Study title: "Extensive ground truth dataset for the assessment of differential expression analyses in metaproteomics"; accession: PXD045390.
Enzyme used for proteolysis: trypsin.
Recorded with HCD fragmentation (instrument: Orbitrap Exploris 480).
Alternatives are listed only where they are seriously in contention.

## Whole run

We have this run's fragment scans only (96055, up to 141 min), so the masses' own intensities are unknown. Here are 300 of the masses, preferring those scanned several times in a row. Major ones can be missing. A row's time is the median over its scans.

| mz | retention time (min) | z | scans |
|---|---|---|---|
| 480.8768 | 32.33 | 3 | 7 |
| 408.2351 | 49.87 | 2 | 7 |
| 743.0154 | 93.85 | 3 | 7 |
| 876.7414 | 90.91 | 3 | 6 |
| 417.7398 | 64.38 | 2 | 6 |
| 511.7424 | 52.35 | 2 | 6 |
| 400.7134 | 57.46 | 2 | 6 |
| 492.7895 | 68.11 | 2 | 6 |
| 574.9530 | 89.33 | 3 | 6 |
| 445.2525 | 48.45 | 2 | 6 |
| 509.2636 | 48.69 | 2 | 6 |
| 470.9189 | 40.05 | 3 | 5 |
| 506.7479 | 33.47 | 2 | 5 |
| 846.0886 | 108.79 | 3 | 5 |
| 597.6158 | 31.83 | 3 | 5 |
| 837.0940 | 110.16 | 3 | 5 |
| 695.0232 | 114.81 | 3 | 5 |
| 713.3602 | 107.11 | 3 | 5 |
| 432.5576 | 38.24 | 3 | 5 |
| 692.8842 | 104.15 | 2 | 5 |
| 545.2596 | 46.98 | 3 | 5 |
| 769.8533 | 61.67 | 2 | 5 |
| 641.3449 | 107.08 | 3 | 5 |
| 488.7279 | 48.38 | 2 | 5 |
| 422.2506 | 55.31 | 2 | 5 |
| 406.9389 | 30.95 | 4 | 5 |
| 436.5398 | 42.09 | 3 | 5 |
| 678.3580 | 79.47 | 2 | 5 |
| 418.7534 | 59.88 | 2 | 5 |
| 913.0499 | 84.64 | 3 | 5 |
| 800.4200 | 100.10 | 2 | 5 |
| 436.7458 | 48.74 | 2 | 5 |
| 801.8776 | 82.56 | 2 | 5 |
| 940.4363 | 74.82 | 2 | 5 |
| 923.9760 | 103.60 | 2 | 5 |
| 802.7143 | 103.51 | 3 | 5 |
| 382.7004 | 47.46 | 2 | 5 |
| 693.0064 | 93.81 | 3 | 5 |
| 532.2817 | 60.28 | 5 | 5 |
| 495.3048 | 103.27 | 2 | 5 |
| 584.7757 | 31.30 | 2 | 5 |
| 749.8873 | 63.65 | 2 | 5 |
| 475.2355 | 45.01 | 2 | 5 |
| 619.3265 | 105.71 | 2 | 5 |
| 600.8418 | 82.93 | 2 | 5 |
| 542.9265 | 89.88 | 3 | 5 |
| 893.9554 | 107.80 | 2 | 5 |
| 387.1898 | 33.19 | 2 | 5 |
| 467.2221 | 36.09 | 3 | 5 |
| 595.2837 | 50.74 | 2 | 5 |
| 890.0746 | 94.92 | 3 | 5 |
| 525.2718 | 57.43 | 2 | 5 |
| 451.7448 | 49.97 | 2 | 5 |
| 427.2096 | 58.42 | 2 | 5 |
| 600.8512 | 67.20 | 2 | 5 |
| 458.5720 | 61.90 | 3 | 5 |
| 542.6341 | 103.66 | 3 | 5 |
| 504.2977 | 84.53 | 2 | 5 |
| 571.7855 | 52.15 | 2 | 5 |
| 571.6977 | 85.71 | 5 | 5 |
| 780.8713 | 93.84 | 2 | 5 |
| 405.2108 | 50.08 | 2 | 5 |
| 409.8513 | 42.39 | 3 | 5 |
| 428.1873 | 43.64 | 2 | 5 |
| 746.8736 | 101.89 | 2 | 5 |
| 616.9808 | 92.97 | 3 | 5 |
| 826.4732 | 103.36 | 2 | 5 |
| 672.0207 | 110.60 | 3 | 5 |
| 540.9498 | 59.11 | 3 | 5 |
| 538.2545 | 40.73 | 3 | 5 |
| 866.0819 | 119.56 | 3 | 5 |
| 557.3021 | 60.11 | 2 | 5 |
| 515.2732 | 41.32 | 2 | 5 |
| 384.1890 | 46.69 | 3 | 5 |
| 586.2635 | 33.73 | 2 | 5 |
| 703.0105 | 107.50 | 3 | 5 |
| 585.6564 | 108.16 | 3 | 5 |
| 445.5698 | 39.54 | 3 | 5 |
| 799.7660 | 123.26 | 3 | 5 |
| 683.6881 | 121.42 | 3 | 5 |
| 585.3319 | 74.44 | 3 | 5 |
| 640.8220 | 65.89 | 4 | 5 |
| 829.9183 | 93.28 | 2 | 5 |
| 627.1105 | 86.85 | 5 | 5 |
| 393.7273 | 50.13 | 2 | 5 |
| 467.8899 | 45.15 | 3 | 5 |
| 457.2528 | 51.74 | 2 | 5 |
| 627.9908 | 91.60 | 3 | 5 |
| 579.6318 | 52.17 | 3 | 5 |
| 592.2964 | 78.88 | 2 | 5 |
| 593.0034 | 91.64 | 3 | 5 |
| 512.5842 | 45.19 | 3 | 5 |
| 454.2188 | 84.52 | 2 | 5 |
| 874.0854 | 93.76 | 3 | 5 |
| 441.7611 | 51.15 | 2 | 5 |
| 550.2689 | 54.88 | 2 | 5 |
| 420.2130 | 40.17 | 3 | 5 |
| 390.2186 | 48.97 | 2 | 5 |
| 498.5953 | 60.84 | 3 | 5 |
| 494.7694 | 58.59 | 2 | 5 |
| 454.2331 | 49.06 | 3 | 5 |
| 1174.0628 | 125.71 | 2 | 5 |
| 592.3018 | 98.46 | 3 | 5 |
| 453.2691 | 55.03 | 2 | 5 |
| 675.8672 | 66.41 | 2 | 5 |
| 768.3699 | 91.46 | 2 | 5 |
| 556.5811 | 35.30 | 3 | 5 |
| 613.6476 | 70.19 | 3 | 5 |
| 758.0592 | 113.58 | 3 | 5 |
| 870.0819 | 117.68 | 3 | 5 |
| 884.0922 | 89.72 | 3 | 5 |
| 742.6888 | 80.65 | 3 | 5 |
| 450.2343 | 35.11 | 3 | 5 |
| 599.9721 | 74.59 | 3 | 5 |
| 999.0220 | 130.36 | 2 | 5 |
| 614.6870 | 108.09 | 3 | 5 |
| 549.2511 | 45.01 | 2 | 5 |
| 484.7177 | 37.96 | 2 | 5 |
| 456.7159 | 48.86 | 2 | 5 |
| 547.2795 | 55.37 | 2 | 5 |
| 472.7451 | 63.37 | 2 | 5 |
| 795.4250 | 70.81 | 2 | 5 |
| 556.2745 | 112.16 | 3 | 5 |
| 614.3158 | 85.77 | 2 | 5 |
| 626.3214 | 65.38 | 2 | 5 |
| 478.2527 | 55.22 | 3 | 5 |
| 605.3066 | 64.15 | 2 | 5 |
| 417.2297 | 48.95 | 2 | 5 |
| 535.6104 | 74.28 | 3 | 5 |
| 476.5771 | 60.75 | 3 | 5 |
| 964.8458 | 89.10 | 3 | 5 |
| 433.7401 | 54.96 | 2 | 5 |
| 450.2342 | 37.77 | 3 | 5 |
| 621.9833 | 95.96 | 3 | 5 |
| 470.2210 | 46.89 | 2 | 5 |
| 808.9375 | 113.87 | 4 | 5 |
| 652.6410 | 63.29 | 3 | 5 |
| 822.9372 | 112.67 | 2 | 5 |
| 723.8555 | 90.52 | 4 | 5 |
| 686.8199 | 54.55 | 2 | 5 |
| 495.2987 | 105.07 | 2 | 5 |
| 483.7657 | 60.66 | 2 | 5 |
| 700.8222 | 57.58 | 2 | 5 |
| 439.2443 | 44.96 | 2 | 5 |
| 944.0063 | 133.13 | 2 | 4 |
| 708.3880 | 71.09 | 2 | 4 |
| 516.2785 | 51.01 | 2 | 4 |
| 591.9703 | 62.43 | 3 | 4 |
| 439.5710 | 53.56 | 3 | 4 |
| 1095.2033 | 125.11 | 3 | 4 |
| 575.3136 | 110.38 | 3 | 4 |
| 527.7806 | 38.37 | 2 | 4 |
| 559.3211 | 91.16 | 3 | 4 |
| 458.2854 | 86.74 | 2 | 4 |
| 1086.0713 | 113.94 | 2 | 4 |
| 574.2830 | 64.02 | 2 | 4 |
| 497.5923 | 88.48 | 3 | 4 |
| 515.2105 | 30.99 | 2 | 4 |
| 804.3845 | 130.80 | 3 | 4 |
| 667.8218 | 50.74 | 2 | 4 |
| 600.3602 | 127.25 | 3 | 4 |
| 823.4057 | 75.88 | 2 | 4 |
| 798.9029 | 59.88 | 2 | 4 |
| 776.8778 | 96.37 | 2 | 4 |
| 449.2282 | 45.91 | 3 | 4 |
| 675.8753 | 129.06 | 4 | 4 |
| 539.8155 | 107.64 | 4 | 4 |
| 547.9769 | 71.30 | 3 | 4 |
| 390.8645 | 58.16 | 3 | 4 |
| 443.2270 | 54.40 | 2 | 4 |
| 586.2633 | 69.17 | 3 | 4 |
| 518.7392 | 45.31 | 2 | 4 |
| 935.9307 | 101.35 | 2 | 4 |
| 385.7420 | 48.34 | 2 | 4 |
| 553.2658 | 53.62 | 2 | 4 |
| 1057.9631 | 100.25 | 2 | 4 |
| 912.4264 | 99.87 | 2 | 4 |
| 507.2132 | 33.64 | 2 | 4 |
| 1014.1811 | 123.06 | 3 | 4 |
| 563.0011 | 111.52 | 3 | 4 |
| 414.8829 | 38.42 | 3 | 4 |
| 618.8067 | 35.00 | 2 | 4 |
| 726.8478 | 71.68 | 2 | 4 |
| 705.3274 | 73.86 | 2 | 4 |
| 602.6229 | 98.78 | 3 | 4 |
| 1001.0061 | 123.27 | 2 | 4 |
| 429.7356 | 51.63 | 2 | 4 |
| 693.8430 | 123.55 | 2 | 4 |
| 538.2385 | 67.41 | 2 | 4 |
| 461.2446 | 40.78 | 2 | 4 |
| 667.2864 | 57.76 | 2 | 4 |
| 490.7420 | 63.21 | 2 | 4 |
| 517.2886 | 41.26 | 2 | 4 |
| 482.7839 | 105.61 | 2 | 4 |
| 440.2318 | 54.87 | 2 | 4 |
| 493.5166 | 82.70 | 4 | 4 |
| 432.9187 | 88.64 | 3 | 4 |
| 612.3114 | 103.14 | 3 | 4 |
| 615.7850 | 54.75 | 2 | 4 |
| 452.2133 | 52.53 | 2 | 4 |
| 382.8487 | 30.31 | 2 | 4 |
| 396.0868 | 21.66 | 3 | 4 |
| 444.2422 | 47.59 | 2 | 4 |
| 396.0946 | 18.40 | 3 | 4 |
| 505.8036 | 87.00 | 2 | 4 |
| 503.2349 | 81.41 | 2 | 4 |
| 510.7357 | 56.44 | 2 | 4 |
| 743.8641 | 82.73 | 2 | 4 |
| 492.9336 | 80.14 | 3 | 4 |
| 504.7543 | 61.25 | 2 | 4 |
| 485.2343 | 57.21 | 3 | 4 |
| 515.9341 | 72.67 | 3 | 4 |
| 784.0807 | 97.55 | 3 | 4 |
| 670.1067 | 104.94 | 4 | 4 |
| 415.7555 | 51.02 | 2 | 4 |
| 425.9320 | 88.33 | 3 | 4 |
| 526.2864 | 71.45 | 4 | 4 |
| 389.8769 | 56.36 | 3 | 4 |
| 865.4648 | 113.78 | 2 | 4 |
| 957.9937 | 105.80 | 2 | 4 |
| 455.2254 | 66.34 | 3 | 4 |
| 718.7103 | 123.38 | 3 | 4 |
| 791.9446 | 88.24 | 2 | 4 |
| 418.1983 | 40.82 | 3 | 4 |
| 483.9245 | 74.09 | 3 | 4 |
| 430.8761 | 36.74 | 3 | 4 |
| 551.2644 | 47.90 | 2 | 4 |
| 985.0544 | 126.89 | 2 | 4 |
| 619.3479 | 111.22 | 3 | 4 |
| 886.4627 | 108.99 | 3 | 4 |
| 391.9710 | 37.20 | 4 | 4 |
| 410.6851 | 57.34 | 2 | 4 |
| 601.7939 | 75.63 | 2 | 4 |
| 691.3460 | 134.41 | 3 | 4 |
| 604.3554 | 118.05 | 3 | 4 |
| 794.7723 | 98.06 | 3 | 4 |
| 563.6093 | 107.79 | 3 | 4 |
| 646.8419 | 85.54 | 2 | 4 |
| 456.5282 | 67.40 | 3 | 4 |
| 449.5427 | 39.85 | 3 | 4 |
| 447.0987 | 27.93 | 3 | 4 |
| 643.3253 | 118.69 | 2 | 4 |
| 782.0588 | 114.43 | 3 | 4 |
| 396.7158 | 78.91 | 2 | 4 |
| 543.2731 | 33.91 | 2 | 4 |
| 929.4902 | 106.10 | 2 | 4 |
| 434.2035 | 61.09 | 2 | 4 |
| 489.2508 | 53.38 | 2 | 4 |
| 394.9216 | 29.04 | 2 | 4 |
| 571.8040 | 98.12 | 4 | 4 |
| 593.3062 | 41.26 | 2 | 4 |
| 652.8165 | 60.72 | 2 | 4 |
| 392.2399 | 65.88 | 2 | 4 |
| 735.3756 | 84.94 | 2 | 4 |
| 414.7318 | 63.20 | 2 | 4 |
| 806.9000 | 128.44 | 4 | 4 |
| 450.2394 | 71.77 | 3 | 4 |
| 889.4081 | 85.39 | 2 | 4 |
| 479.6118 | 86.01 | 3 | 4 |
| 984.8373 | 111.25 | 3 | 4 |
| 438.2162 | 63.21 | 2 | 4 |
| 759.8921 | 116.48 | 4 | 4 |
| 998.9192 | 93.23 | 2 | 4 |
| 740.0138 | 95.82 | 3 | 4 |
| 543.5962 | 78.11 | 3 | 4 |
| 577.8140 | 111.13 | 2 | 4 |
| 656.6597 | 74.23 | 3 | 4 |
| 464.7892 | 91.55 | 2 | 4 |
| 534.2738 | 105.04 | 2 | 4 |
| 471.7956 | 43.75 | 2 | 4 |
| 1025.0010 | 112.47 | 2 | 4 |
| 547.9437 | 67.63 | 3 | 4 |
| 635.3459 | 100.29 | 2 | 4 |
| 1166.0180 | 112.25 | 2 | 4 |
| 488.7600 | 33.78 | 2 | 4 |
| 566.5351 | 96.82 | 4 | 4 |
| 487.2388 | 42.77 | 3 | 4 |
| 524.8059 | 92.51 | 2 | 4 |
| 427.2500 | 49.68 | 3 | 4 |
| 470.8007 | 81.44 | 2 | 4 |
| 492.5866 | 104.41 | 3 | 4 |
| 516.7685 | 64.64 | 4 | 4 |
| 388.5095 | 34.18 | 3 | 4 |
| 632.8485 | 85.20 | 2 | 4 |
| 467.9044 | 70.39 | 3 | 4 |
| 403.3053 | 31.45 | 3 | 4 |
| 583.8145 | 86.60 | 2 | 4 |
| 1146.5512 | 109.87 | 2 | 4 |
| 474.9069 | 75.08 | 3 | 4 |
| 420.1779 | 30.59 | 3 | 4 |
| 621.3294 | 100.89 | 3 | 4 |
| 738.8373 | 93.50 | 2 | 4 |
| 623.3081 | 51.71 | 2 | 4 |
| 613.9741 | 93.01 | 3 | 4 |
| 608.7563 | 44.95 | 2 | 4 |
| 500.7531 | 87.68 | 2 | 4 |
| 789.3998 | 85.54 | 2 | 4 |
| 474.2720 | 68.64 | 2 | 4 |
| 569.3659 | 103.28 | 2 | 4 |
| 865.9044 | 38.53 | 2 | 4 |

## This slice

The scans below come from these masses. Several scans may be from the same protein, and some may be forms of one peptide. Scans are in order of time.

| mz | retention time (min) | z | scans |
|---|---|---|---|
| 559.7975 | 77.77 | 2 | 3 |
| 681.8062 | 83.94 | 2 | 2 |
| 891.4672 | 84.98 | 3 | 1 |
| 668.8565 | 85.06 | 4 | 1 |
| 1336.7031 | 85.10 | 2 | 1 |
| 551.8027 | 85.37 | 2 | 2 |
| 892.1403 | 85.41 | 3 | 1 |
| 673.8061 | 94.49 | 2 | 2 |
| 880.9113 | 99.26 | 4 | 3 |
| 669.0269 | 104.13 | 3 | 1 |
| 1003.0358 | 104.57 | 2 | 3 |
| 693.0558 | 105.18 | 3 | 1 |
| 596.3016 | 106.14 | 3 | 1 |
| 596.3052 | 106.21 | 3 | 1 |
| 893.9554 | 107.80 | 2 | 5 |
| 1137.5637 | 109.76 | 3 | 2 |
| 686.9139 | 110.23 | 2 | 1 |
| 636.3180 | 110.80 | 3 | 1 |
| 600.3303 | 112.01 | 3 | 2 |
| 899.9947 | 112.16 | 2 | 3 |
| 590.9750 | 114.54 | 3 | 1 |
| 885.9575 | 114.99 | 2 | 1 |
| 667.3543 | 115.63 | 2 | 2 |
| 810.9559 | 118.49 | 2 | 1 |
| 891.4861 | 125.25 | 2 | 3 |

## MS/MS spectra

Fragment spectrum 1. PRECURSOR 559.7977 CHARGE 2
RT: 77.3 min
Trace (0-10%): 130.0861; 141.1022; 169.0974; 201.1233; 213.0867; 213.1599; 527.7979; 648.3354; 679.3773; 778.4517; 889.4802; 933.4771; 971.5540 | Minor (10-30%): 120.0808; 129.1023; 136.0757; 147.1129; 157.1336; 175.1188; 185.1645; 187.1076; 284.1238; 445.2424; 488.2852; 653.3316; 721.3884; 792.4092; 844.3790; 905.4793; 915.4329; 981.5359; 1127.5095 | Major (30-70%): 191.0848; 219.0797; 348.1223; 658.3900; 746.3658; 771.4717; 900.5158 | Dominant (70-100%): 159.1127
Likeliest peptide: M[Oxidation]AEIGIEALR 99%
Source protein: Cell division protein FtsZ (ftsZ, Q1MER6, Rhizobium johnstonii)
Assigned peaks: 658.3900 y6+ | 771.4717 y7+ | 219.0797 b2+ | 900.5158 y8+ | 348.1223 b3+ | 191.0848 a2+ | 175.1188 y1+ | 284.1238 b3-CH4SO+ | 488.2852 y4+ | 527.7979 precursor-CH4SO++ | 971.5540 y9+

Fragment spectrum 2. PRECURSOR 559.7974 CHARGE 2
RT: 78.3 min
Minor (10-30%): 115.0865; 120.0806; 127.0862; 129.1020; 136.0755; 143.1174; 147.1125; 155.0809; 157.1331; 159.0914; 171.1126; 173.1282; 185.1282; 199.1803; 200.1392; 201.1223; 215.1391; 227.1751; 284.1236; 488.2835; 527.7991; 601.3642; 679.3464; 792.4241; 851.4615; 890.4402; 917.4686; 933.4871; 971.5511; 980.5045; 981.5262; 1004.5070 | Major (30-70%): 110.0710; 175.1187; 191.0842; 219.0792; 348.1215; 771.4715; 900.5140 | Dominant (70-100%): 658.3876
Same precursor as scan 1. Recurring here: scan 1's b2+, b3+, y1+, y4+, y6+, y7+, y8+ and y9+.
Likeliest peptide: M[Oxidation]AEIGIEALR 99%
Source protein: Cell division protein FtsZ (ftsZ, Q1MER6, Rhizobium johnstonii)
Assigned peaks: 658.3876 y6+ | 771.4715 y7+ | 219.0792 b2+ | 348.1215 b3+ | 900.5140 y8+ | 191.0842 a2+ | 175.1187 y1+ | 488.2835 y4+ | 157.1331 internal AL-CO | 143.1174 internal IG-CO | 527.7991 precursor-CH4SO++ | 971.5511 y9+ | 185.1282 internal AL | 284.1236 b3-CH4SO+ | 155.0809 b2-CH4SO+ | 171.1126 internal IG | 601.3642 y5+

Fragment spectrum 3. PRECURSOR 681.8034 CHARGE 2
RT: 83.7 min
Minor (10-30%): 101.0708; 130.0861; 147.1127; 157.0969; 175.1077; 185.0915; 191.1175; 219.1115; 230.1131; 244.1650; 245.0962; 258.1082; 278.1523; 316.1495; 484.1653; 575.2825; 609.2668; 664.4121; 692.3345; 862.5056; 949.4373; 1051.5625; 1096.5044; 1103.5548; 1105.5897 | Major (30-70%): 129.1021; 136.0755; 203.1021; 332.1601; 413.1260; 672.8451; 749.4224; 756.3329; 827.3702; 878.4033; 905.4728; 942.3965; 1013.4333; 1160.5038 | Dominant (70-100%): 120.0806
Likeliest peptide: TTFADAFM[Oxidation]TADR 99%
Source protein: Cell division protein FtsZ (ftsZ, Q1MER6, Rhizobium johnstonii)
Assigned peaks: 120.0806 imm. F | 942.3965 y8+ | 1013.4333 y9+ | 1160.5038 y10+ | 203.1021 b2+ | 332.1601 b3-H2O+ | 756.3329 y6+ | 827.3702 y7+ | 878.4033 y8-CH4SO+ | 949.4373 y9-CH4SO+ | 175.1077 a2+ | 1096.5044 y10-CH4SO+ | 185.0915 b2-H2O+ | 258.1082 internal ADA | 609.2668 y5+ | 692.3345 y6-CH4SO+

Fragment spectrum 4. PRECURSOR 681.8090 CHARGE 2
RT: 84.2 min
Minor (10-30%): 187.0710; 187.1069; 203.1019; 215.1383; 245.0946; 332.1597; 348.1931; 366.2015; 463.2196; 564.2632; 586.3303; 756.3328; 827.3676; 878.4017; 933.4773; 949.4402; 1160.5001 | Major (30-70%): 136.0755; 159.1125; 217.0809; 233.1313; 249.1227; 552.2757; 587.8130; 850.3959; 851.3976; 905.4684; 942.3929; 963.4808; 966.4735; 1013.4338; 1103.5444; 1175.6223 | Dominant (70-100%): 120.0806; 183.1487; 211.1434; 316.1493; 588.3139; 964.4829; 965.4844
Same precursor as scan 3 and at about the same time. The peaks in common include that scan's b2+, y6+, y7+, y8+, y9+ and y10+.
Likeliest peptide: TTFADAFM[Oxidation]TADR 90%
Source protein: Cell division protein FtsZ (ftsZ, Q1MER6, Rhizobium johnstonii)
Assigned peaks: 120.0806 imm. F | 942.3929 y8+ | 1013.4338 y9+ | 1160.5001 y10+ | 827.3676 y7+ | 756.3328 y6+ | 203.1019 b2+ | 949.4402 y9-CH4SO+ | 332.1597 b3-H2O+ | 878.4017 y8-CH4SO+

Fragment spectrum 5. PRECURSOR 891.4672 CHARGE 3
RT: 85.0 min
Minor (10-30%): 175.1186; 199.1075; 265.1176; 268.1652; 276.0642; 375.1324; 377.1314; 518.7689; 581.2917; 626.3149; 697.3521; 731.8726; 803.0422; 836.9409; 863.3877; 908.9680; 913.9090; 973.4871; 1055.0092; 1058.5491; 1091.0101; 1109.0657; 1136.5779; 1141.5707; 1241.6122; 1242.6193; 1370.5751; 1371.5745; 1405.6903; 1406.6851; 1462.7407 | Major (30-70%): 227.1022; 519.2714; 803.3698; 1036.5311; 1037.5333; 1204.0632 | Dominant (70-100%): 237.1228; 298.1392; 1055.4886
Likeliest peptide: VSVVATGLEGSPLPASAPHAAEQVQTR 90%
Source protein: Cell division protein FtsZ (ftsZ, Q1MER6, Rhizobium johnstonii)
Assigned peaks: 731.8726 y14++ | 1136.5779 y10+ | 836.9409 y16++ | 268.1652 b3-H2O+ | 908.9680 y18++ | 973.4871 y19++ | 1462.7407 y14+ | 1058.5491 y21++ | 175.1186 y1+ | 1109.0657 y22++

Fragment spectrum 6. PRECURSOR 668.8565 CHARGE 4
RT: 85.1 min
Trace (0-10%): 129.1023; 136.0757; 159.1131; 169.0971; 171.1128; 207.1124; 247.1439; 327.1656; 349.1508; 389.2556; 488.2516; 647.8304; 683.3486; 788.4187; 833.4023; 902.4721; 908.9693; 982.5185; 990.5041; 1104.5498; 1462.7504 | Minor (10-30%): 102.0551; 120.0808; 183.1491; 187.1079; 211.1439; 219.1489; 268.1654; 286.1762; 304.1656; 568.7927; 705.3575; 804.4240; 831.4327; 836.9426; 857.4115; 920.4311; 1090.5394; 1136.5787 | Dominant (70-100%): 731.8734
Same neutral mass as scan 5, in a different charge state and at about the same time. The peaks in common include that scan's y10+, y14+, y14++, y16++ and y18++.
Likeliest peptide: VSVVATGLEGSPLPASAPHAAEQVQTR 90%
Source protein: Cell division protein FtsZ (ftsZ, Q1MER6, Rhizobium johnstonii)
Assigned peaks: 731.8734 y14++ | 1136.5787 y10+ | 836.9426 y16++ | 183.1491 internal PL-CO | 268.1654 b3-H2O+ | 568.7927 y10++ | 187.1079 b2+ | 211.1439 internal PL | 102.0551 imm. E | 831.4327 y7+ | 286.1762 b3+ | 908.9693 y18++ | 488.2516 y14+++ | 902.4721 y8+ | 982.5185 b11-H2O+ | 647.8304 y12++ | 683.3486 y13++ | 788.4187 y15++ | 159.1131 a2+ | 1462.7504 y14+ | 327.1656 internal PASA | 171.1128 internal VA | 169.0971 b2-H2O+
Likely co-fragmented peptide: VFGISTAEDIER/2 at m/z 668.84, with 247.1439 b2+ | 304.1656 b3+ | 833.4023 y7+ | 920.4311 b9+ | 1090.5394 y10+

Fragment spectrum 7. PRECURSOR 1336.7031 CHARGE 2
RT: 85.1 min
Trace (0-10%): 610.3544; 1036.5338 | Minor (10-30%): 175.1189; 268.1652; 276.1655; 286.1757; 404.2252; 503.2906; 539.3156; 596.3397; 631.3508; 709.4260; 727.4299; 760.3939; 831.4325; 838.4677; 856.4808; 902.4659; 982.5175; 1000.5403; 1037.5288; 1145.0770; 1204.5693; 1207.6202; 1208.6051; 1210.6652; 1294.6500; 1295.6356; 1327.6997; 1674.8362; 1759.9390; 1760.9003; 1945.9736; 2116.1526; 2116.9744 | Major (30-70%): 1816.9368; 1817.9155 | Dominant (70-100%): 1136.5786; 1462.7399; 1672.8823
Same neutral mass as scan 6, at another charge and at about the same time. Shared peaks include scan 6's b3+, y7+, y8+, y10+ and y14+.
Likeliest peptide: VSVVATGLEGSPLPASAPHAAEQVQTR 99%
Source protein: Cell division protein FtsZ (ftsZ, Q1MER6, Rhizobium johnstonii)
Assigned peaks: 1136.5786 y10+ | 1462.7399 y14+ | 1672.8823 y16+ | 1816.9368 y18+ | 831.4325 y7+ | 1327.6997 precursor-H2O++ | 1207.6202 y11+ | 982.5175 b11-H2O+ | 1294.6500 y12+ | 175.1189 y1+ | 631.3508 y5+ | 1945.9736 y19+ | 902.4659 y8+ | 856.4808 b9+ | 404.2252 y3+ | 1210.6652 b13+ | 760.3939 y6+ | 1000.5403 b11+ | 727.4299 b8+ | 286.1757 b3+ | 838.4677 b9-H2O+ | 709.4260 b8-H2O+ | 268.1652 b3-H2O+ | 596.3397 b7-H2O+ | 539.3156 b6-H2O+ | 276.1655 y2+ | 503.2906 y4+

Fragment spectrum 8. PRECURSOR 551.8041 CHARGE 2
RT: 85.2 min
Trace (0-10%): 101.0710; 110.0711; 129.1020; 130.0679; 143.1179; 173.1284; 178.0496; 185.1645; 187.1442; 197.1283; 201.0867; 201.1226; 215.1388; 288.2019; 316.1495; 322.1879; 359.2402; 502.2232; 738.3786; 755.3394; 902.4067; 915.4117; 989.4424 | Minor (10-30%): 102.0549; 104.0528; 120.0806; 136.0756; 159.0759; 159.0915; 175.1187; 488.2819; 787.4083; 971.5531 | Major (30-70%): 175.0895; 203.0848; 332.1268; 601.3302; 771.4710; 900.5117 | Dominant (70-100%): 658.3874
Against scan 2, this peptide measures about 15.99 Da lighter. Recurring here: that scan's y1+, y4+, y6+, y7+, y8+ and y9+. Moved by the same mass: scan 2's b3+ to 332.1268.
Likeliest peptide: MAEIGIEALR 90%
Source protein: Cell division protein FtsZ (ftsZ, Q1MER6, Rhizobium johnstonii)
Assigned peaks: 658.3874 y6+ | 332.1268 b3+ | 203.0848 b2+ | 771.4710 y7+ | 900.5117 y8+ | 175.0895 a2+ | 104.0528 imm. M | 971.5531 y9+ | 488.2819 y4+ | 175.1187 y1+ | 102.0549 imm. E | 201.0867 internal AE | 359.2402 y3+ | 288.2019 y2+

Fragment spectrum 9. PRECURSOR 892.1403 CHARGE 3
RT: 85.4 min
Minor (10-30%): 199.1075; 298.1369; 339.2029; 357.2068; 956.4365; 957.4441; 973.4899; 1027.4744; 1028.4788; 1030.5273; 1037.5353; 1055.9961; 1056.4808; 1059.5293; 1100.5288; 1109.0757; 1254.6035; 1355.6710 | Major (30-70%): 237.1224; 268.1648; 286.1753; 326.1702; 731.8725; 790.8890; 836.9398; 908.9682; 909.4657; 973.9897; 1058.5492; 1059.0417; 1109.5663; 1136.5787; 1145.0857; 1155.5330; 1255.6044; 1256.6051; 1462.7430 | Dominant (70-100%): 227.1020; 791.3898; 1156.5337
Likeliest peptide: VSVVATGLEGSPLPASAPHAAEQVQTR selected as M+2 90%
Source protein: Cell division protein FtsZ (ftsZ, Q1MER6, Rhizobium johnstonii)
Assigned peaks: 1136.5787 y10+ | 731.8725 y14++ | 1059.0417 y21++ M+1 | 268.1648 b3-H2O+ | 909.4657 y18++ M+1 | 973.9897 y19++ M+1 | 1462.7430 y14+ | 836.9398 y16++ | 908.9682 y18++ | 286.1753 b3+ | 1058.5492 y21++ | 1109.0757 y22++ | 973.4899 y19++

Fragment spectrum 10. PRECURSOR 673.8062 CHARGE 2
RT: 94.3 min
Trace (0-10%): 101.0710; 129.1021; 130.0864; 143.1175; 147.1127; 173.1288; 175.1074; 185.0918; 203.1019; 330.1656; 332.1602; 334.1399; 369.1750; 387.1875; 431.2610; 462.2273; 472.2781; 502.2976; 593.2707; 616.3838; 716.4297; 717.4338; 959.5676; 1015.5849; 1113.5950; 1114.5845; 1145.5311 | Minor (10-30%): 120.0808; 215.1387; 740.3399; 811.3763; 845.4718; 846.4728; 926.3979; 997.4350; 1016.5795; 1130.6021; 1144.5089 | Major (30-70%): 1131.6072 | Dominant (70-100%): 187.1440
Compared with scan 3, the neutral mass is about 15.99 Da lighter. The peaks in common include scan 3's b2+. Moved by the same mass: scan 3's y5+ to 593.2707, y6+ to 740.3399, y7+ to 811.3763, y8+ to 926.3979, y9+ to 997.4350.
Likeliest peptide: TTFADAFMTADR 99%
Source protein: Cell division protein FtsZ (ftsZ, Q1MER6, Rhizobium johnstonii)
Assigned peaks: 120.0808 imm. F | 926.3979 y8+ | 997.4350 y9+ | 1144.5089 y10+ | 740.3399 y6+ | 811.3763 y7+ | 593.2707 y5+ | 203.1019 b2+ | 332.1602 b3-H2O+ | 175.1074 a2+ | 185.0918 b2-H2O+ | 462.2273 y4+ | 334.1399 internal FAD
Likely co-fragmented peptide: TIDGIETLANGIK/2 at m/z 672.87, with 147.1127 y1+ | 215.1387 b2+ | 330.1656 b3+ | 387.1875 b4+ | 431.2610 y4+ | 502.2976 y5+ | 716.4297 y7+ | 845.4718 y8+ | 1130.6021 y11+

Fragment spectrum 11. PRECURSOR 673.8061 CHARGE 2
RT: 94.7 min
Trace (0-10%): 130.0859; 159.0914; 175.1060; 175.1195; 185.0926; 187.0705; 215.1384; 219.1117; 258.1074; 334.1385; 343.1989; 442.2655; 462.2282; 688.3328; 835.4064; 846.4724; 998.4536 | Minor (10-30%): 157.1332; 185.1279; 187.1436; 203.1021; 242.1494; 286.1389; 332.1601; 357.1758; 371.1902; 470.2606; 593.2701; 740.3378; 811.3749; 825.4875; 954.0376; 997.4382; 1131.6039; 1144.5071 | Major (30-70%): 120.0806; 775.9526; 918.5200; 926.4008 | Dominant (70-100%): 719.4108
Same precursor as scan 10 and at about the same time. The peaks in common include that scan's b2+, y4+, y5+, y6+, y7+, y8+, y9+ and y10+.
Likeliest peptide: TTFADAFMTADR 99%
Source protein: Cell division protein FtsZ (ftsZ, Q1MER6, Rhizobium johnstonii)
Assigned peaks: 120.0806 imm. F | 926.4008 y8+ | 997.4382 y9+ | 1144.5071 y10+ | 203.1021 b2+ | 740.3378 y6+ | 811.3749 y7+ | 593.2701 y5+ | 332.1601 b3-H2O+ | 175.1060 a2+ | 258.1074 internal ADA | 175.1195 y1+ | 185.0926 b2-H2O+ | 334.1385 internal FAD | 462.2282 y4+

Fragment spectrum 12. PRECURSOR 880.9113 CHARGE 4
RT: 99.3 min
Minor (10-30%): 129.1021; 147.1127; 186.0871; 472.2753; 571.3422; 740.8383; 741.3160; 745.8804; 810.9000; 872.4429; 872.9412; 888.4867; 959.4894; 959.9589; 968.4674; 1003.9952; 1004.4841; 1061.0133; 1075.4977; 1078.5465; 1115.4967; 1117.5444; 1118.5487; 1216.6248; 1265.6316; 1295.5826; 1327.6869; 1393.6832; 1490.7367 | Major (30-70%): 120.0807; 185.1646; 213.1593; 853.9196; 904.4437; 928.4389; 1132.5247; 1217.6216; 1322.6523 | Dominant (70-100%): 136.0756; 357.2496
Likeliest peptide: not identified

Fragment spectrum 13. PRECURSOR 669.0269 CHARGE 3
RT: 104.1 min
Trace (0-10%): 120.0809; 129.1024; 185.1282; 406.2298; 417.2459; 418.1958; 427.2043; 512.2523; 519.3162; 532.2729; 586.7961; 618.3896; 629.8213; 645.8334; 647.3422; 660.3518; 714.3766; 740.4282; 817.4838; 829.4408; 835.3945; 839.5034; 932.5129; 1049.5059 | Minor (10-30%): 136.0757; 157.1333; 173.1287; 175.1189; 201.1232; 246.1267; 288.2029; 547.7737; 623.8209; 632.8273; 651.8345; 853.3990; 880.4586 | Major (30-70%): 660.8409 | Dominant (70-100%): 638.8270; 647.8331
Likeliest peptide: LAGVEFVAANTDAQVLATSK 90%
Source protein: Cell division protein FtsZ (ftsZ, Q1MER6, Rhizobium johnstonii)
Assigned peaks: 157.1333 a2+ | 185.1282 b2+ | 519.3162 y5+ | 618.3896 y6+ | 932.5129 y9+ | 129.1024 y1-H2O+ | 406.2298 y4+ | 817.4838 y8+ | 120.0809 imm. F

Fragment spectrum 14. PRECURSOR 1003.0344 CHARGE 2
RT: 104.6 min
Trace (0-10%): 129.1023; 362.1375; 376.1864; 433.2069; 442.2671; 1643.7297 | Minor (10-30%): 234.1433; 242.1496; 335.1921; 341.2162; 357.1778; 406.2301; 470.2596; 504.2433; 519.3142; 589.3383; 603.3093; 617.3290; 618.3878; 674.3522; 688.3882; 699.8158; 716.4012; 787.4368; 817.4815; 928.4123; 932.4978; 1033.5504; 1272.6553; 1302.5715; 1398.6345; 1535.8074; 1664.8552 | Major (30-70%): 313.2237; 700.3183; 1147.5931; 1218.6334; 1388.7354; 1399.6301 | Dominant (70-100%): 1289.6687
Same neutral mass as scan 13, at another charge and at about the same time. Recurring here: scan 13's y4+, y5+, y6+, y8+ and y9+.
Likeliest peptide: LAGVEFVAANTDAQVLATSK 99%
Source protein: Cell division protein FtsZ (ftsZ, Q1MER6, Rhizobium johnstonii)
Assigned peaks: 1289.6687 y13+ | 1218.6334 y12+ | 1147.5931 y11+ | 1388.7354 y14+ | 313.2237 a4+ | 617.3290 b6+ | 1535.8074 y15+ | 242.1496 b3+ | 406.2301 y4+ | 519.3142 y5+ | 716.4012 b7+ | 1664.8552 y16+ | 1033.5504 y10+ | 335.1921 y3+ | 341.2162 b4+ | 470.2596 b5+ | 589.3383 a6+ | 1272.6553 y13-NH3+ | 787.4368 b8+ | 817.4815 y8+ | 357.1778 internal AGVE | 618.3878 y6+ | 932.4978 y9+ | 234.1433 y2+ | 129.1023 y1-H2O+ | 442.2671 a5+ | 376.1864 internal VEF | 433.2069 internal GVEF

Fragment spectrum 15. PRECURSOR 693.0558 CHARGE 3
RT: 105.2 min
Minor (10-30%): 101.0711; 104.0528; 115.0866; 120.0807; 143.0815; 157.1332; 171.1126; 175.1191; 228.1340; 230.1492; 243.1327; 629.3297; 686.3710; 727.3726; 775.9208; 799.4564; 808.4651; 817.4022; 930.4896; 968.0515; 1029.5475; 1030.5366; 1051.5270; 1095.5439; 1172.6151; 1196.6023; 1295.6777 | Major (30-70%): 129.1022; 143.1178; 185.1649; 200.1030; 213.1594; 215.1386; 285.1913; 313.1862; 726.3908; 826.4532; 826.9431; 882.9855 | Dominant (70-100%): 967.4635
Likeliest peptide: AAGILTVGVVTKPFTFEGNR 99%
Source protein: Cell division protein FtsZ (ftsZ, Q1MER6, Rhizobium johnstonii)
Assigned peaks: 967.4635 y8+ | 285.1913 a4+ | 826.4532 y15++ | 882.9855 y16++ | 200.1030 b3+ | 313.1862 b4+ | 726.3908 y13++ | 215.1386 internal LT | 143.1178 internal GI-CO | 115.0866 a2+ | 1196.6023 y10+ | 120.0807 imm. F | 143.0815 b2+ | 1295.6777 y11+ | 775.9208 y14++ | 171.1126 internal GI | 230.1492 internal TK | 968.0515 y18++ | 1095.5439 y9+ | 175.1191 y1+

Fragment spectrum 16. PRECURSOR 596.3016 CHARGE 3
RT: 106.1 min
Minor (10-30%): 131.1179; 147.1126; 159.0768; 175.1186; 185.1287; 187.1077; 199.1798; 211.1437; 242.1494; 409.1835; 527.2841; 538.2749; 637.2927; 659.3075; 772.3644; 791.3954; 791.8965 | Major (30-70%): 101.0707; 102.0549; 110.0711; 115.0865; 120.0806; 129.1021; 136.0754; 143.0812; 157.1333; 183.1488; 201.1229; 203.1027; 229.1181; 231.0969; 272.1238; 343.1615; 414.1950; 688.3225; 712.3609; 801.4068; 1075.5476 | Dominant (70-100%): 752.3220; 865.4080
Likeliest peptide: AAEAAIANPLLDDISM[Oxidation]R 99%
Source protein: Cell division protein FtsZ (ftsZ, Q1MER6, Rhizobium johnstonii)
Assigned peaks: 865.4080 y7+ | 752.3220 y6+ | 143.0812 b2+ | 712.3609 b8+ | 801.4068 y7-CH4SO+ | 201.1229 internal IS | 115.0865 a2+ | 102.0549 imm. E | 272.1238 b3+ | 688.3225 y6-CH4SO+ | 343.1615 b4+ | 414.1950 b5+ | 1075.5476 y9+ | 229.1181 internal LD | 183.1488 internal PL-CO | 157.1333 internal AI-CO | 637.2927 y5+ | 538.2749 y9++ | 185.1287 internal AI | 175.1186 y1+ | 527.2841 b6+ | 791.3954 b9-H2O+ | 211.1437 internal PL | 409.1835 y3+

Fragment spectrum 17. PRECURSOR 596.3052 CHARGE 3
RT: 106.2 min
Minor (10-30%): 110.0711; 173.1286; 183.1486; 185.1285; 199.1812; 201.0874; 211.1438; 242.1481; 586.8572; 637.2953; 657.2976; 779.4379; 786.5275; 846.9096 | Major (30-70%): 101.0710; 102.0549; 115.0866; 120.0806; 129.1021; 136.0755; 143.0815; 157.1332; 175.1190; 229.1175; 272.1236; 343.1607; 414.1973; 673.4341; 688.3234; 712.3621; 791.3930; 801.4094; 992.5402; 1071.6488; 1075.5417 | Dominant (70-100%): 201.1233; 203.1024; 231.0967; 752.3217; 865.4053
The same precursor as scan 16 and at about the same time. Shared peaks include that scan's b4+, b5+, b8+, y1+, y5+, y6+, y7+ and y9+.
Likeliest peptide: AAEAAIANPLLDDISM[Oxidation]R 99%
Source protein: Cell division protein FtsZ (ftsZ, Q1MER6, Rhizobium johnstonii)
Assigned peaks: 865.4053 y7+ | 752.3217 y6+ | 143.0815 b2+ | 712.3621 b8+ | 102.0549 imm. E | 801.4094 y7-CH4SO+ | 688.3234 y6-CH4SO+ | 414.1973 b5+ | 115.0866 a2+ | 1075.5417 y9+ | 272.1236 b3+ | 175.1190 y1+ | 343.1607 b4+ | 637.2953 y5+

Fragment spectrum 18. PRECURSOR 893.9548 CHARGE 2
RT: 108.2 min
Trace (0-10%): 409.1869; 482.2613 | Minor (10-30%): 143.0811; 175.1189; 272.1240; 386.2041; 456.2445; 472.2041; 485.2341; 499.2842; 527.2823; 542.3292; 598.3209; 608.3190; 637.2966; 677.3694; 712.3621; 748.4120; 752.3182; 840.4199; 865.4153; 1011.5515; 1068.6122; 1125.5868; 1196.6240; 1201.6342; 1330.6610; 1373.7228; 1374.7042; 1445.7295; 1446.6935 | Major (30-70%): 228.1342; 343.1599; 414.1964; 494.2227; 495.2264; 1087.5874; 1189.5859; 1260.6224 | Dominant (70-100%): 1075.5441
The same neutral mass as scan 17, in a different charge state, but 2 min later. Recurring here: scan 17's b4+, b5+, b8+, y1+, y5+, y6+, y7+ and y9+.
Likeliest peptide: AAEAAIANPLLDDISM[Oxidation]R 99%
Source protein: Cell division protein FtsZ (ftsZ, Q1MER6, Rhizobium johnstonii)
Assigned peaks: 1075.5441 y9+ | 414.1964 b5+ | 1260.6224 y11+ | 1189.5859 y10+ | 343.1599 b4+ | 1011.5515 y9-CH4SO+ | 527.2823 b6+ | 272.1240 b3+ | 1373.7228 y12+ | 1125.5868 y10-CH4SO+ | 1196.6240 y11-CH4SO+ | 865.4153 y7+ | 752.3182 y6+ | 386.2041 a5+ | 143.0811 b2+ | 175.1189 y1+ | 598.3209 b7+ | 499.2842 a6+ | 637.2966 y5+ | 712.3621 b8+ | 409.1869 y3+

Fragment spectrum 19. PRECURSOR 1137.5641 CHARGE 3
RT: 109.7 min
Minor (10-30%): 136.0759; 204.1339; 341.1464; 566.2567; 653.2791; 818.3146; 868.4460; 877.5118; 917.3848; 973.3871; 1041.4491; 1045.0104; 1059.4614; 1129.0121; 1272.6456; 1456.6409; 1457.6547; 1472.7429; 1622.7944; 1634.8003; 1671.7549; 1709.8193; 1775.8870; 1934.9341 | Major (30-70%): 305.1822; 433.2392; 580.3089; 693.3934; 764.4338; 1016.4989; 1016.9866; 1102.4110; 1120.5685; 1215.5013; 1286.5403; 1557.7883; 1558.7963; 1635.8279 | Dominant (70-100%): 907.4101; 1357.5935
Likeliest peptide: YVIDAN[Deamidated]RDPAGVSLYPGQNTTGLVPQTDFDGK selected as M+1 25%; or YVIDANRDPAGVSLYPGQNTTGLVPQTDFDGK selected as M+2 10%
Source protein: Formiminoglutamase (pRL110204, Q1M6I2, Rhizobium johnstonii), if the peptide is right
Assigned peaks (best match): 907.4101 y8+ | 1016.4989 b19++ | 1635.8279 b15+ | 1016.9866 y19-H2O++ | 204.1339 y2+ | 136.0759 imm. Y | 341.1464 internal DPAG | 1272.6456 b12+ | 1472.7429 b14+

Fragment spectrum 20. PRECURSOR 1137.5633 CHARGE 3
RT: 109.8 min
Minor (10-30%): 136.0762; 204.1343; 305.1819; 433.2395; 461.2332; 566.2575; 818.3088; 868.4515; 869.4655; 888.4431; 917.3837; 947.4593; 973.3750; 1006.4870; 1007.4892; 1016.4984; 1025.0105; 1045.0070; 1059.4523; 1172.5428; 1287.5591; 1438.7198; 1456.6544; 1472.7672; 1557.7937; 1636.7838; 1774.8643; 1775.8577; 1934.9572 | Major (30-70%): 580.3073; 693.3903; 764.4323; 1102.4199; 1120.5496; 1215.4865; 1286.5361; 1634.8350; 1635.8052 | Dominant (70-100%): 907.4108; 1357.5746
Likeliest peptide: YVIDANRDPAGVSLYPGQNTTGLVPQTDFDGK selected as M+2 35%; or YVIDANRDPAGVSLYPGQN[Deamidated]TTGLVPQTDFDGK selected as M+1 20%
Source protein: Formiminoglutamase (pRL110204, Q1M6I2, Rhizobium johnstonii), if the peptide is right
Assigned peaks (best match): 907.4108 y8+ | 1634.8350 b15+ | 1775.8577 y17+ M+1 | 204.1343 y2+ | 1774.8643 y17+ | 947.4593 b8+ | 136.0762 imm. Y | 1007.4892 b19-NH3++ | 1006.4870 y9+

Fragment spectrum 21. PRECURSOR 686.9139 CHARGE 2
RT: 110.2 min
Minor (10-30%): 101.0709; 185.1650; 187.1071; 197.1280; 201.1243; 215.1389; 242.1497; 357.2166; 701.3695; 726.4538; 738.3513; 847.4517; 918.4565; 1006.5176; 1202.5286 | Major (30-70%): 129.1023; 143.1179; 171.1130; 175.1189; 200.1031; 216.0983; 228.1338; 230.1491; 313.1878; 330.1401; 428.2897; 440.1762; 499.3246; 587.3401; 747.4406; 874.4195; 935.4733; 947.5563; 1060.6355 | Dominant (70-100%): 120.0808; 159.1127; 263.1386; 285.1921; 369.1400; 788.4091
Compared with scan 15, this peptide measures about 704.33 Da lighter. Recurring here: scan 15's b3+ and b4+. Shifted by that mass: that scan's y8+ to 263.1386 (y2+ here).
Likeliest peptide: AAGILTVGVVTKPF 90%
Source protein: Cell division protein FtsZ (ftsZ, Q1MER6, Rhizobium johnstonii)
Assigned peaks: 263.1386 y2+ | 120.0808 imm. F | 285.1921 a4+ | 313.1878 b4+ | 747.4406 y7+ | 428.2897 internal VVTK | 947.5563 y9+ | 200.1031 b3+ | 1060.6355 y10+ | 242.1497 internal AGI

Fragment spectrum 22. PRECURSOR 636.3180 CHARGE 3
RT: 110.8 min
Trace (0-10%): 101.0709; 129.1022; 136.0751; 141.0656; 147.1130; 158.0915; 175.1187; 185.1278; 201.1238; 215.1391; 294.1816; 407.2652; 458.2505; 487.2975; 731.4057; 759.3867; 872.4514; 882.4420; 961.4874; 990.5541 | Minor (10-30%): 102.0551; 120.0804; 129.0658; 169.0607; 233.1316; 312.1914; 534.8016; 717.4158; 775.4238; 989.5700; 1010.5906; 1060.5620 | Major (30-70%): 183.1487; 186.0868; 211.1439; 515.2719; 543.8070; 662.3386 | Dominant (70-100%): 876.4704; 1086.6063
Likeliest peptide: TC[Carbamidomethyl]DSAIEQATLTVVEAAK 50%
Source protein: Formiminoglutamase (pRL110204, Q1M6I2, Rhizobium johnstonii), if the peptide is right
Assigned peaks: 102.0551 imm. E | 717.4158 y7+ | 201.1238 y2-NH3+ | 147.1130 y1+ | 101.0709 imm. Q | 129.1022 y1-H2O+
Likely co-fragmented peptide: GQPLTIFGPWR/2 at m/z 636.35, with 175.1187 y1+ | 186.0868 b2+ | 458.2505 y3+ | 515.2719 y4+ | 662.3386 y5+ | 775.4238 y6+ | 876.4704 y7+ | 1086.6063 y9+

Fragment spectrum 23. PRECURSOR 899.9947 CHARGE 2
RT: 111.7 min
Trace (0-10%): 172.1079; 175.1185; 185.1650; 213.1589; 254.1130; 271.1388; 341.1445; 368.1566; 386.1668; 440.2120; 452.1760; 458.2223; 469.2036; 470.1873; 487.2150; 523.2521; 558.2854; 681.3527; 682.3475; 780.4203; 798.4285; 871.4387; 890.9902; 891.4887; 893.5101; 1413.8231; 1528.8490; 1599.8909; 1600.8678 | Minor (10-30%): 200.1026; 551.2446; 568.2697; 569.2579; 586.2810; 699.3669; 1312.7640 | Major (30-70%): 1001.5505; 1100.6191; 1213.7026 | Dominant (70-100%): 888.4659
Likeliest peptide: QAADTVIVIPNQNLFR 99%
Source protein: Cell division protein FtsZ (ftsZ, Q1MER6, Rhizobium johnstonii)
Assigned peaks: 888.4659 y7+ | 1213.7026 y10+ | 1100.6191 y9+ | 1001.5505 y8+ | 586.2810 b6+ | 568.2697 b6-H2O+ | 200.1026 b2+ | 1312.7640 y11+ | 699.3669 b7+ | 569.2579 b6-NH3+ | 470.1873 b5-NH3+ | 1413.8231 y12+ | 681.3527 b7-H2O+ | 271.1388 b3+ | 469.2036 b5-H2O+ | 386.1668 b4+ | 798.4285 b8+ | 1528.8490 y13+ | 487.2150 b5+ | 780.4203 b8-H2O+ | 893.5101 b9-H2O+ | 891.4887 precursor-NH3++ | 368.1566 b4-H2O+ | 1599.8909 y14+ | 172.1079 a2+ | 213.1589 internal VI | 254.1130 b3-NH3+ | 175.1185 y1+ | 558.2854 a6+ | 890.9902 precursor-H2O++ | 871.4387 y7-NH3+ | 185.1650 internal VI-CO

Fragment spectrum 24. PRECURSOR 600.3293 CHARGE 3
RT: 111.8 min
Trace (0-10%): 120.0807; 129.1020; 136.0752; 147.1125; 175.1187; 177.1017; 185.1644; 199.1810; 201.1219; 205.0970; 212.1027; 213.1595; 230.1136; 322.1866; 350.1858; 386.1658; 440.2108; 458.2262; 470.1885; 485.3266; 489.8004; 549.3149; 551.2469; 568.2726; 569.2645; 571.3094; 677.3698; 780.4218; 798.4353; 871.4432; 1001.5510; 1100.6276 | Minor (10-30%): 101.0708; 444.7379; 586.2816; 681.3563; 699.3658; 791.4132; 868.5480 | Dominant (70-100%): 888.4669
The same neutral mass as scan 23, at another charge and at about the same time. The peaks in common include that scan's b4+, b6+, b7+, b8+, y1+, y7+, y8+ and y9+.
Likeliest peptide: QAADTVIVIPNQNLFR 99%
Source protein: Cell division protein FtsZ (ftsZ, Q1MER6, Rhizobium johnstonii)
Assigned peaks: 888.4669 y7+ | 699.3658 b7+ | 586.2816 b6+ | 444.7379 y7++ | 101.0708 a1+ | 681.3563 b7-H2O+ | 791.4132 y6+ | 568.2726 b6-H2O+ | 1001.5510 y8+ | 798.4353 b8+ | 780.4218 b8-H2O+ | 677.3698 y5+ | 120.0807 imm. F | 175.1187 y1+ | 871.4432 y7-NH3+ | 185.1644 internal VI-CO | 1100.6276 y9+ | 212.1027 internal PN | 213.1595 internal VI | 549.3149 y4+ | 386.1658 b4+ | 322.1866 y2+ | 201.1219 internal TV | 470.1885 b5-NH3+

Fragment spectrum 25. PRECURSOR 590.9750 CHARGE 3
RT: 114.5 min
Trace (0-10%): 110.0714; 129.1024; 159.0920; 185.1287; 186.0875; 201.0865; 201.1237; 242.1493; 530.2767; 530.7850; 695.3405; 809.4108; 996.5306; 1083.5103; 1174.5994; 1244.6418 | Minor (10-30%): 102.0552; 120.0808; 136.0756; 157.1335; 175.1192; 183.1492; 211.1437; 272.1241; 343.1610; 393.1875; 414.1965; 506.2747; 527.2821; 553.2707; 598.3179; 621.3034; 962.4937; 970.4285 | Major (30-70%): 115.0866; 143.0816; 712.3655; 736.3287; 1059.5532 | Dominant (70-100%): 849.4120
Relative to scan 16, the neutral mass is about 15.98 Da lighter. Shared peaks include that scan's b2+, b3+, b4+, b5+, b6+, b8+ and y1+. Moved by the same mass, divided by the ion's charge: that scan's y5+ to 621.3034, y6+ to 736.3287, y7+ to 849.4120, y9+ to 1059.5532, y9++ to 530.2767.
Likeliest peptide: AAEAAIANPLLDDISMR 99%
Source protein: Cell division protein FtsZ (ftsZ, Q1MER6, Rhizobium johnstonii)
Assigned peaks: 849.4120 y7+ | 736.3287 y6+ | 143.0816 b2+ | 1059.5532 y9+ | 115.0866 a2+ | 712.3655 b8+ | 272.1241 b3+ | 183.1492 internal PL-CO | 621.3034 y5+ | 506.2747 y4+ | 343.1610 b4+ | 157.1335 internal AI-CO | 414.1965 b5+ | 211.1437 internal PL | 175.1192 y1+ | 598.3179 b7+ | 393.1875 y3+ | 962.4937 y8+ | 527.2821 b6+ | 102.0552 imm. E | 695.3405 b8-NH3+ | 185.1287 internal AI | 201.0865 internal AE | 201.1237 internal IS | 530.2767 y9++ | 809.4108 b9+ | 186.0875 internal AN | 1244.6418 y11+

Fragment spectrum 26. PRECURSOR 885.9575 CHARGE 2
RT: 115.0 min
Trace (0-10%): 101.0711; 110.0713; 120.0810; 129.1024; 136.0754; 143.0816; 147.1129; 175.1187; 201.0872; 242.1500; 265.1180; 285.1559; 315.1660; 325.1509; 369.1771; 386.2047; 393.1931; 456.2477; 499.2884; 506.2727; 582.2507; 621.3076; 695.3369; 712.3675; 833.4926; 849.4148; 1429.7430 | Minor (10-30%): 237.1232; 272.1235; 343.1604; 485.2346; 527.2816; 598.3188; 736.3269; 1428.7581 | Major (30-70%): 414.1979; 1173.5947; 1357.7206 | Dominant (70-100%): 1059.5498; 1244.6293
Same neutral mass as scan 25, at another charge and at about the same time. Shared peaks include scan 25's y1+, y3+, y4+, y5+, y6+, y7+, y9+ and y11+.
Likeliest peptide: AAEAAIANPLLDDISMR 99%
Source protein: Cell division protein FtsZ (ftsZ, Q1MER6, Rhizobium johnstonii)
Assigned peaks: 1059.5498 y9+ | 1244.6293 y11+ | 1173.5947 y10+ | 414.1979 b5+ | 1357.7206 y12+ | 343.1604 b4+ | 272.1235 b3+ | 527.2816 b6+ | 1428.7581 y13+ | 736.3269 y6+ | 598.3188 b7+ | 621.3076 y5+ | 143.0816 b2+ | 849.4148 y7+ | 175.1187 y1+ | 386.2047 a5+ | 695.3369 b8-NH3+ | 506.2727 y4+ | 201.0872 internal AE | 315.1660 a4+ | 325.1509 b4-H2O+ | 712.3675 b8+ | 393.1931 y3+ | 499.2884 a6+

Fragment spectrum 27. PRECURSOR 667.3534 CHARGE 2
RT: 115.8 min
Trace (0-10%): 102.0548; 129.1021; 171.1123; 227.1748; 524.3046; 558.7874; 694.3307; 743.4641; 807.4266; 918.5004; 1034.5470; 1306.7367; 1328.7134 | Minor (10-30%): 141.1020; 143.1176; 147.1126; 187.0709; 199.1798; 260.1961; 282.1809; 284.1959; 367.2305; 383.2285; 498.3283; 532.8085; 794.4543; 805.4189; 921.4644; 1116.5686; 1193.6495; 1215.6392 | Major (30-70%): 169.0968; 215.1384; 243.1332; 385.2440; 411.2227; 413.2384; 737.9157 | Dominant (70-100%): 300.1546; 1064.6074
Likeliest peptide: EGLINLDFADVK 98%
Source protein: Cell division protein FtsZ (ftsZ, Q1MER6, Rhizobium johnstonii)
Assigned peaks: 300.1546 b3+ | 385.2440 a4+ | 413.2384 b4+ | 921.4644 y8+ | 147.1126 y1+ | 187.0709 b2+ | 284.1959 internal GLI | 102.0548 a1+ | 1034.5470 y9+ | 807.4266 y7+ | 129.1021 y1-H2O+

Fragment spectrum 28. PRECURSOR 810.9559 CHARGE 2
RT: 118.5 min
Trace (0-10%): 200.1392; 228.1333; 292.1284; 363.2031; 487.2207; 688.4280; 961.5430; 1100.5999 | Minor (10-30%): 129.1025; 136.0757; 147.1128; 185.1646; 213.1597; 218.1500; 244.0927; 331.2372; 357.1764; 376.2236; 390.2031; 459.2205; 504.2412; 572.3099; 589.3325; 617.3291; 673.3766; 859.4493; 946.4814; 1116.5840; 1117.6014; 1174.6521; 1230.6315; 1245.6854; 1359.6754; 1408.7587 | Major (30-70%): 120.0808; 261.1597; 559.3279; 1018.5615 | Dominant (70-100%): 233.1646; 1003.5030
Likeliest peptide: VLYAGVGC[Carbamidomethyl]ITDLIVK 99%
Source protein: Cell division protein FtsZ (ftsZ, Q1MER6, Rhizobium johnstonii)
Assigned peaks: 559.3279 y10++ | 1018.5615 y9+ | 1174.6521 y11+ | 213.1597 b2+ | 185.1646 a2+ | 136.0757 imm. Y | 147.1128 y1+ | 1245.6854 y12+ | 376.2236 b3+ | 1408.7587 y13+ | 129.1025 y1-H2O+ | 228.1333 internal AGV | 292.1284 internal YAG | 961.5430 y8+ | 688.4280 y6+ | 1100.5999 y10-NH3+
Likely co-fragmented peptide: FLENLGSWNPMLAK/2 at m/z 810.42, with 218.1500 y2+ | 261.1597 b2+ | 331.2372 y3+ | 390.2031 b3+ | 617.3291 b5+ | 859.4493 y7+ | 946.4814 y8+ | 1003.5030 y9+ | 1116.5840 y10+ | 1230.6315 y11+ | 1359.6754 y12+

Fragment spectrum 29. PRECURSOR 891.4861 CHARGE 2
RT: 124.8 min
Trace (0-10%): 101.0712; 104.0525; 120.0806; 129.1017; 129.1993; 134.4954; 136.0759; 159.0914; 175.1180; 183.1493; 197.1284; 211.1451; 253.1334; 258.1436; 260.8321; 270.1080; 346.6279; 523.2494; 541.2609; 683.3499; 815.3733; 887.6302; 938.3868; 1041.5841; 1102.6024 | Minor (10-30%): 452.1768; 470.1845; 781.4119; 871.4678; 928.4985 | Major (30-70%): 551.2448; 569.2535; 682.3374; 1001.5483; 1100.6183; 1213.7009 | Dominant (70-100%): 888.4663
Against scan 24, this peptide measures about 17.01 Da lighter. Recurring here: that scan's y1+, y7+, y8+ and y9+. Shifted by that mass: that scan's b8+ to 781.4119.
Likeliest peptide: [Gln->pyro-Glu]-QAADTVIVIPNQNLFR 90%
Source protein: Cell division protein FtsZ (ftsZ, Q1MER6, Rhizobium johnstonii)
Assigned peaks: 888.4663 y7+ | 551.2448 b6-H2O+ | 1100.6183 y9+ | 1001.5483 y8+ | 1213.7009 y10+ | 569.2535 b6+ | 682.3374 b7+ | 470.1845 b5+ | 452.1768 b5-H2O+ | 781.4119 b8+ | 120.0806 imm. F | 541.2609 a6+ | 175.1180 y1+ | 101.0712 imm. Q | 183.1493 internal IP-CO | 211.1451 internal IP

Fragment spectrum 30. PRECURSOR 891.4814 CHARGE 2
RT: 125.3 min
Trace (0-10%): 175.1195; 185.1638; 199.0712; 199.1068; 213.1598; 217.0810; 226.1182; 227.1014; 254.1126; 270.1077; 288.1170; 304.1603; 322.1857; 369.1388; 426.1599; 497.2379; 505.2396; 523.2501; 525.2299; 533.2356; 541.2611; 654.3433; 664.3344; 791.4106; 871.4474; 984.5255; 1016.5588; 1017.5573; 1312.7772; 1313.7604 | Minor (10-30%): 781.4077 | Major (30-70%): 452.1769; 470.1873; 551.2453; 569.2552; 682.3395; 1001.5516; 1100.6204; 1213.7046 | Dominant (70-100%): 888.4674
The same precursor as scan 29 and at about the same time. Recurring here: scan 29's b6+, b7+, b8+, y1+, y7+, y8+, y9+ and y10+.
Likeliest peptide: [Gln->pyro-Glu]-QAADTVIVIPNQNLFR 99%
Source protein: Cell division protein FtsZ (ftsZ, Q1MER6, Rhizobium johnstonii)
Assigned peaks: 888.4674 y7+ | 551.2453 b6-H2O+ | 1001.5516 y8+ | 1100.6204 y9+ | 1213.7046 y10+ | 452.1769 b5-H2O+ | 682.3395 b7+ | 569.2552 b6+ | 470.1873 b5+ | 781.4077 b8+ | 270.1077 internal ADT-H2O | 541.2611 a6+ | 1312.7772 y11+ | 213.1598 internal VI | 369.1388 b4+ | 175.1195 y1+ | 871.4474 y7-NH3+ | 185.1638 internal VI-CO | 664.3344 b7-H2O+ | 288.1170 internal ADT | 217.0810 internal DT | 254.1126 b3+ | 322.1857 y2+ | 226.1182 a3+ | 984.5255 y8-NH3+ | 791.4106 y6+ | 654.3433 a7+ | 199.0712 internal DT-H2O

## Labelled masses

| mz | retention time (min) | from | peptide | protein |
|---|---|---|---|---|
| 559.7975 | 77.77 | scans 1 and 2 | M[Oxidation]AEIGIEALR | ftsZ |
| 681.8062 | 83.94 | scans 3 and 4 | TTFADAFM[Oxidation]TADR | ftsZ |
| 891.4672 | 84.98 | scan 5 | VSVVATGLEGSPLPASAPHAAEQVQTR | ftsZ |
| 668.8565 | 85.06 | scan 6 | VSVVATGLEGSPLPASAPHAAEQVQTR | ftsZ |
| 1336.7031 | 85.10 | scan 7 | VSVVATGLEGSPLPASAPHAAEQVQTR | ftsZ |
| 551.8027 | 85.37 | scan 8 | MAEIGIEALR | ftsZ |
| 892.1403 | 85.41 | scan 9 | VSVVATGLEGSPLPASAPHAAEQVQTR selected as M+2 | ftsZ |
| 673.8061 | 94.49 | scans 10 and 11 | TTFADAFMTADR | ftsZ |
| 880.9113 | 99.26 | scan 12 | not assigned | - |
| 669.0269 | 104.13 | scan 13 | LAGVEFVAANTDAQVLATSK | ftsZ |
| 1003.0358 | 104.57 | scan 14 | LAGVEFVAANTDAQVLATSK | ftsZ |
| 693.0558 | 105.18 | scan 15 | AAGILTVGVVTKPFTFEGNR | ftsZ |
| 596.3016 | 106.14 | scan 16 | AAEAAIANPLLDDISM[Oxidation]R | ftsZ |
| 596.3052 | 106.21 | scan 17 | AAEAAIANPLLDDISM[Oxidation]R | ftsZ |
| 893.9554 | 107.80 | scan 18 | AAEAAIANPLLDDISM[Oxidation]R | ftsZ |
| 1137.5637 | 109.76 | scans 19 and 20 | YVIDANRDPAGVSLYPGQNTTGLVPQTDFDGK selected as M+2 (only a guess) | Formiminoglutamase (Q1M6I2), if the peptide is right |
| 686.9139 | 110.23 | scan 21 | AAGILTVGVVTKPF | ftsZ |
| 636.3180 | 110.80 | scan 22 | TC[Carbamidomethyl]DSAIEQATLTVVEAAK (only a guess) | Formiminoglutamase (Q1M6I2), if the peptide is right |
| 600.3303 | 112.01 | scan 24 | QAADTVIVIPNQNLFR | ftsZ |
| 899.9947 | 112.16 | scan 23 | QAADTVIVIPNQNLFR | ftsZ |
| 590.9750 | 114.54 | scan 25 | AAEAAIANPLLDDISMR | ftsZ |
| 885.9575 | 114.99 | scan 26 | AAEAAIANPLLDDISMR | ftsZ |
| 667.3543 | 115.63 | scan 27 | EGLINLDFADVK | ftsZ |
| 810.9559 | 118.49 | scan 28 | VLYAGVGC[Carbamidomethyl]ITDLIVK | ftsZ |
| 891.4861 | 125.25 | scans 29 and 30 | [Gln->pyro-Glu]-QAADTVIVIPNQNLFR | ftsZ |

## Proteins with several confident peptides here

- Scans 1, 2, 3, 4, 5, 6, 7, 8, 9, 10, 11, 13, 14, 15, 16, 17, 18, 21, 23, 24, 25, 26, 27, 28, 29 and 30: 10 peptides of Cell division protein FtsZ (ftsZ, Q1MER6, Rhizobium johnstonii). These scans cover residues 36-55, 124-143, 147-172, 178-216, 241-257 and 310-336 of its 339 residues.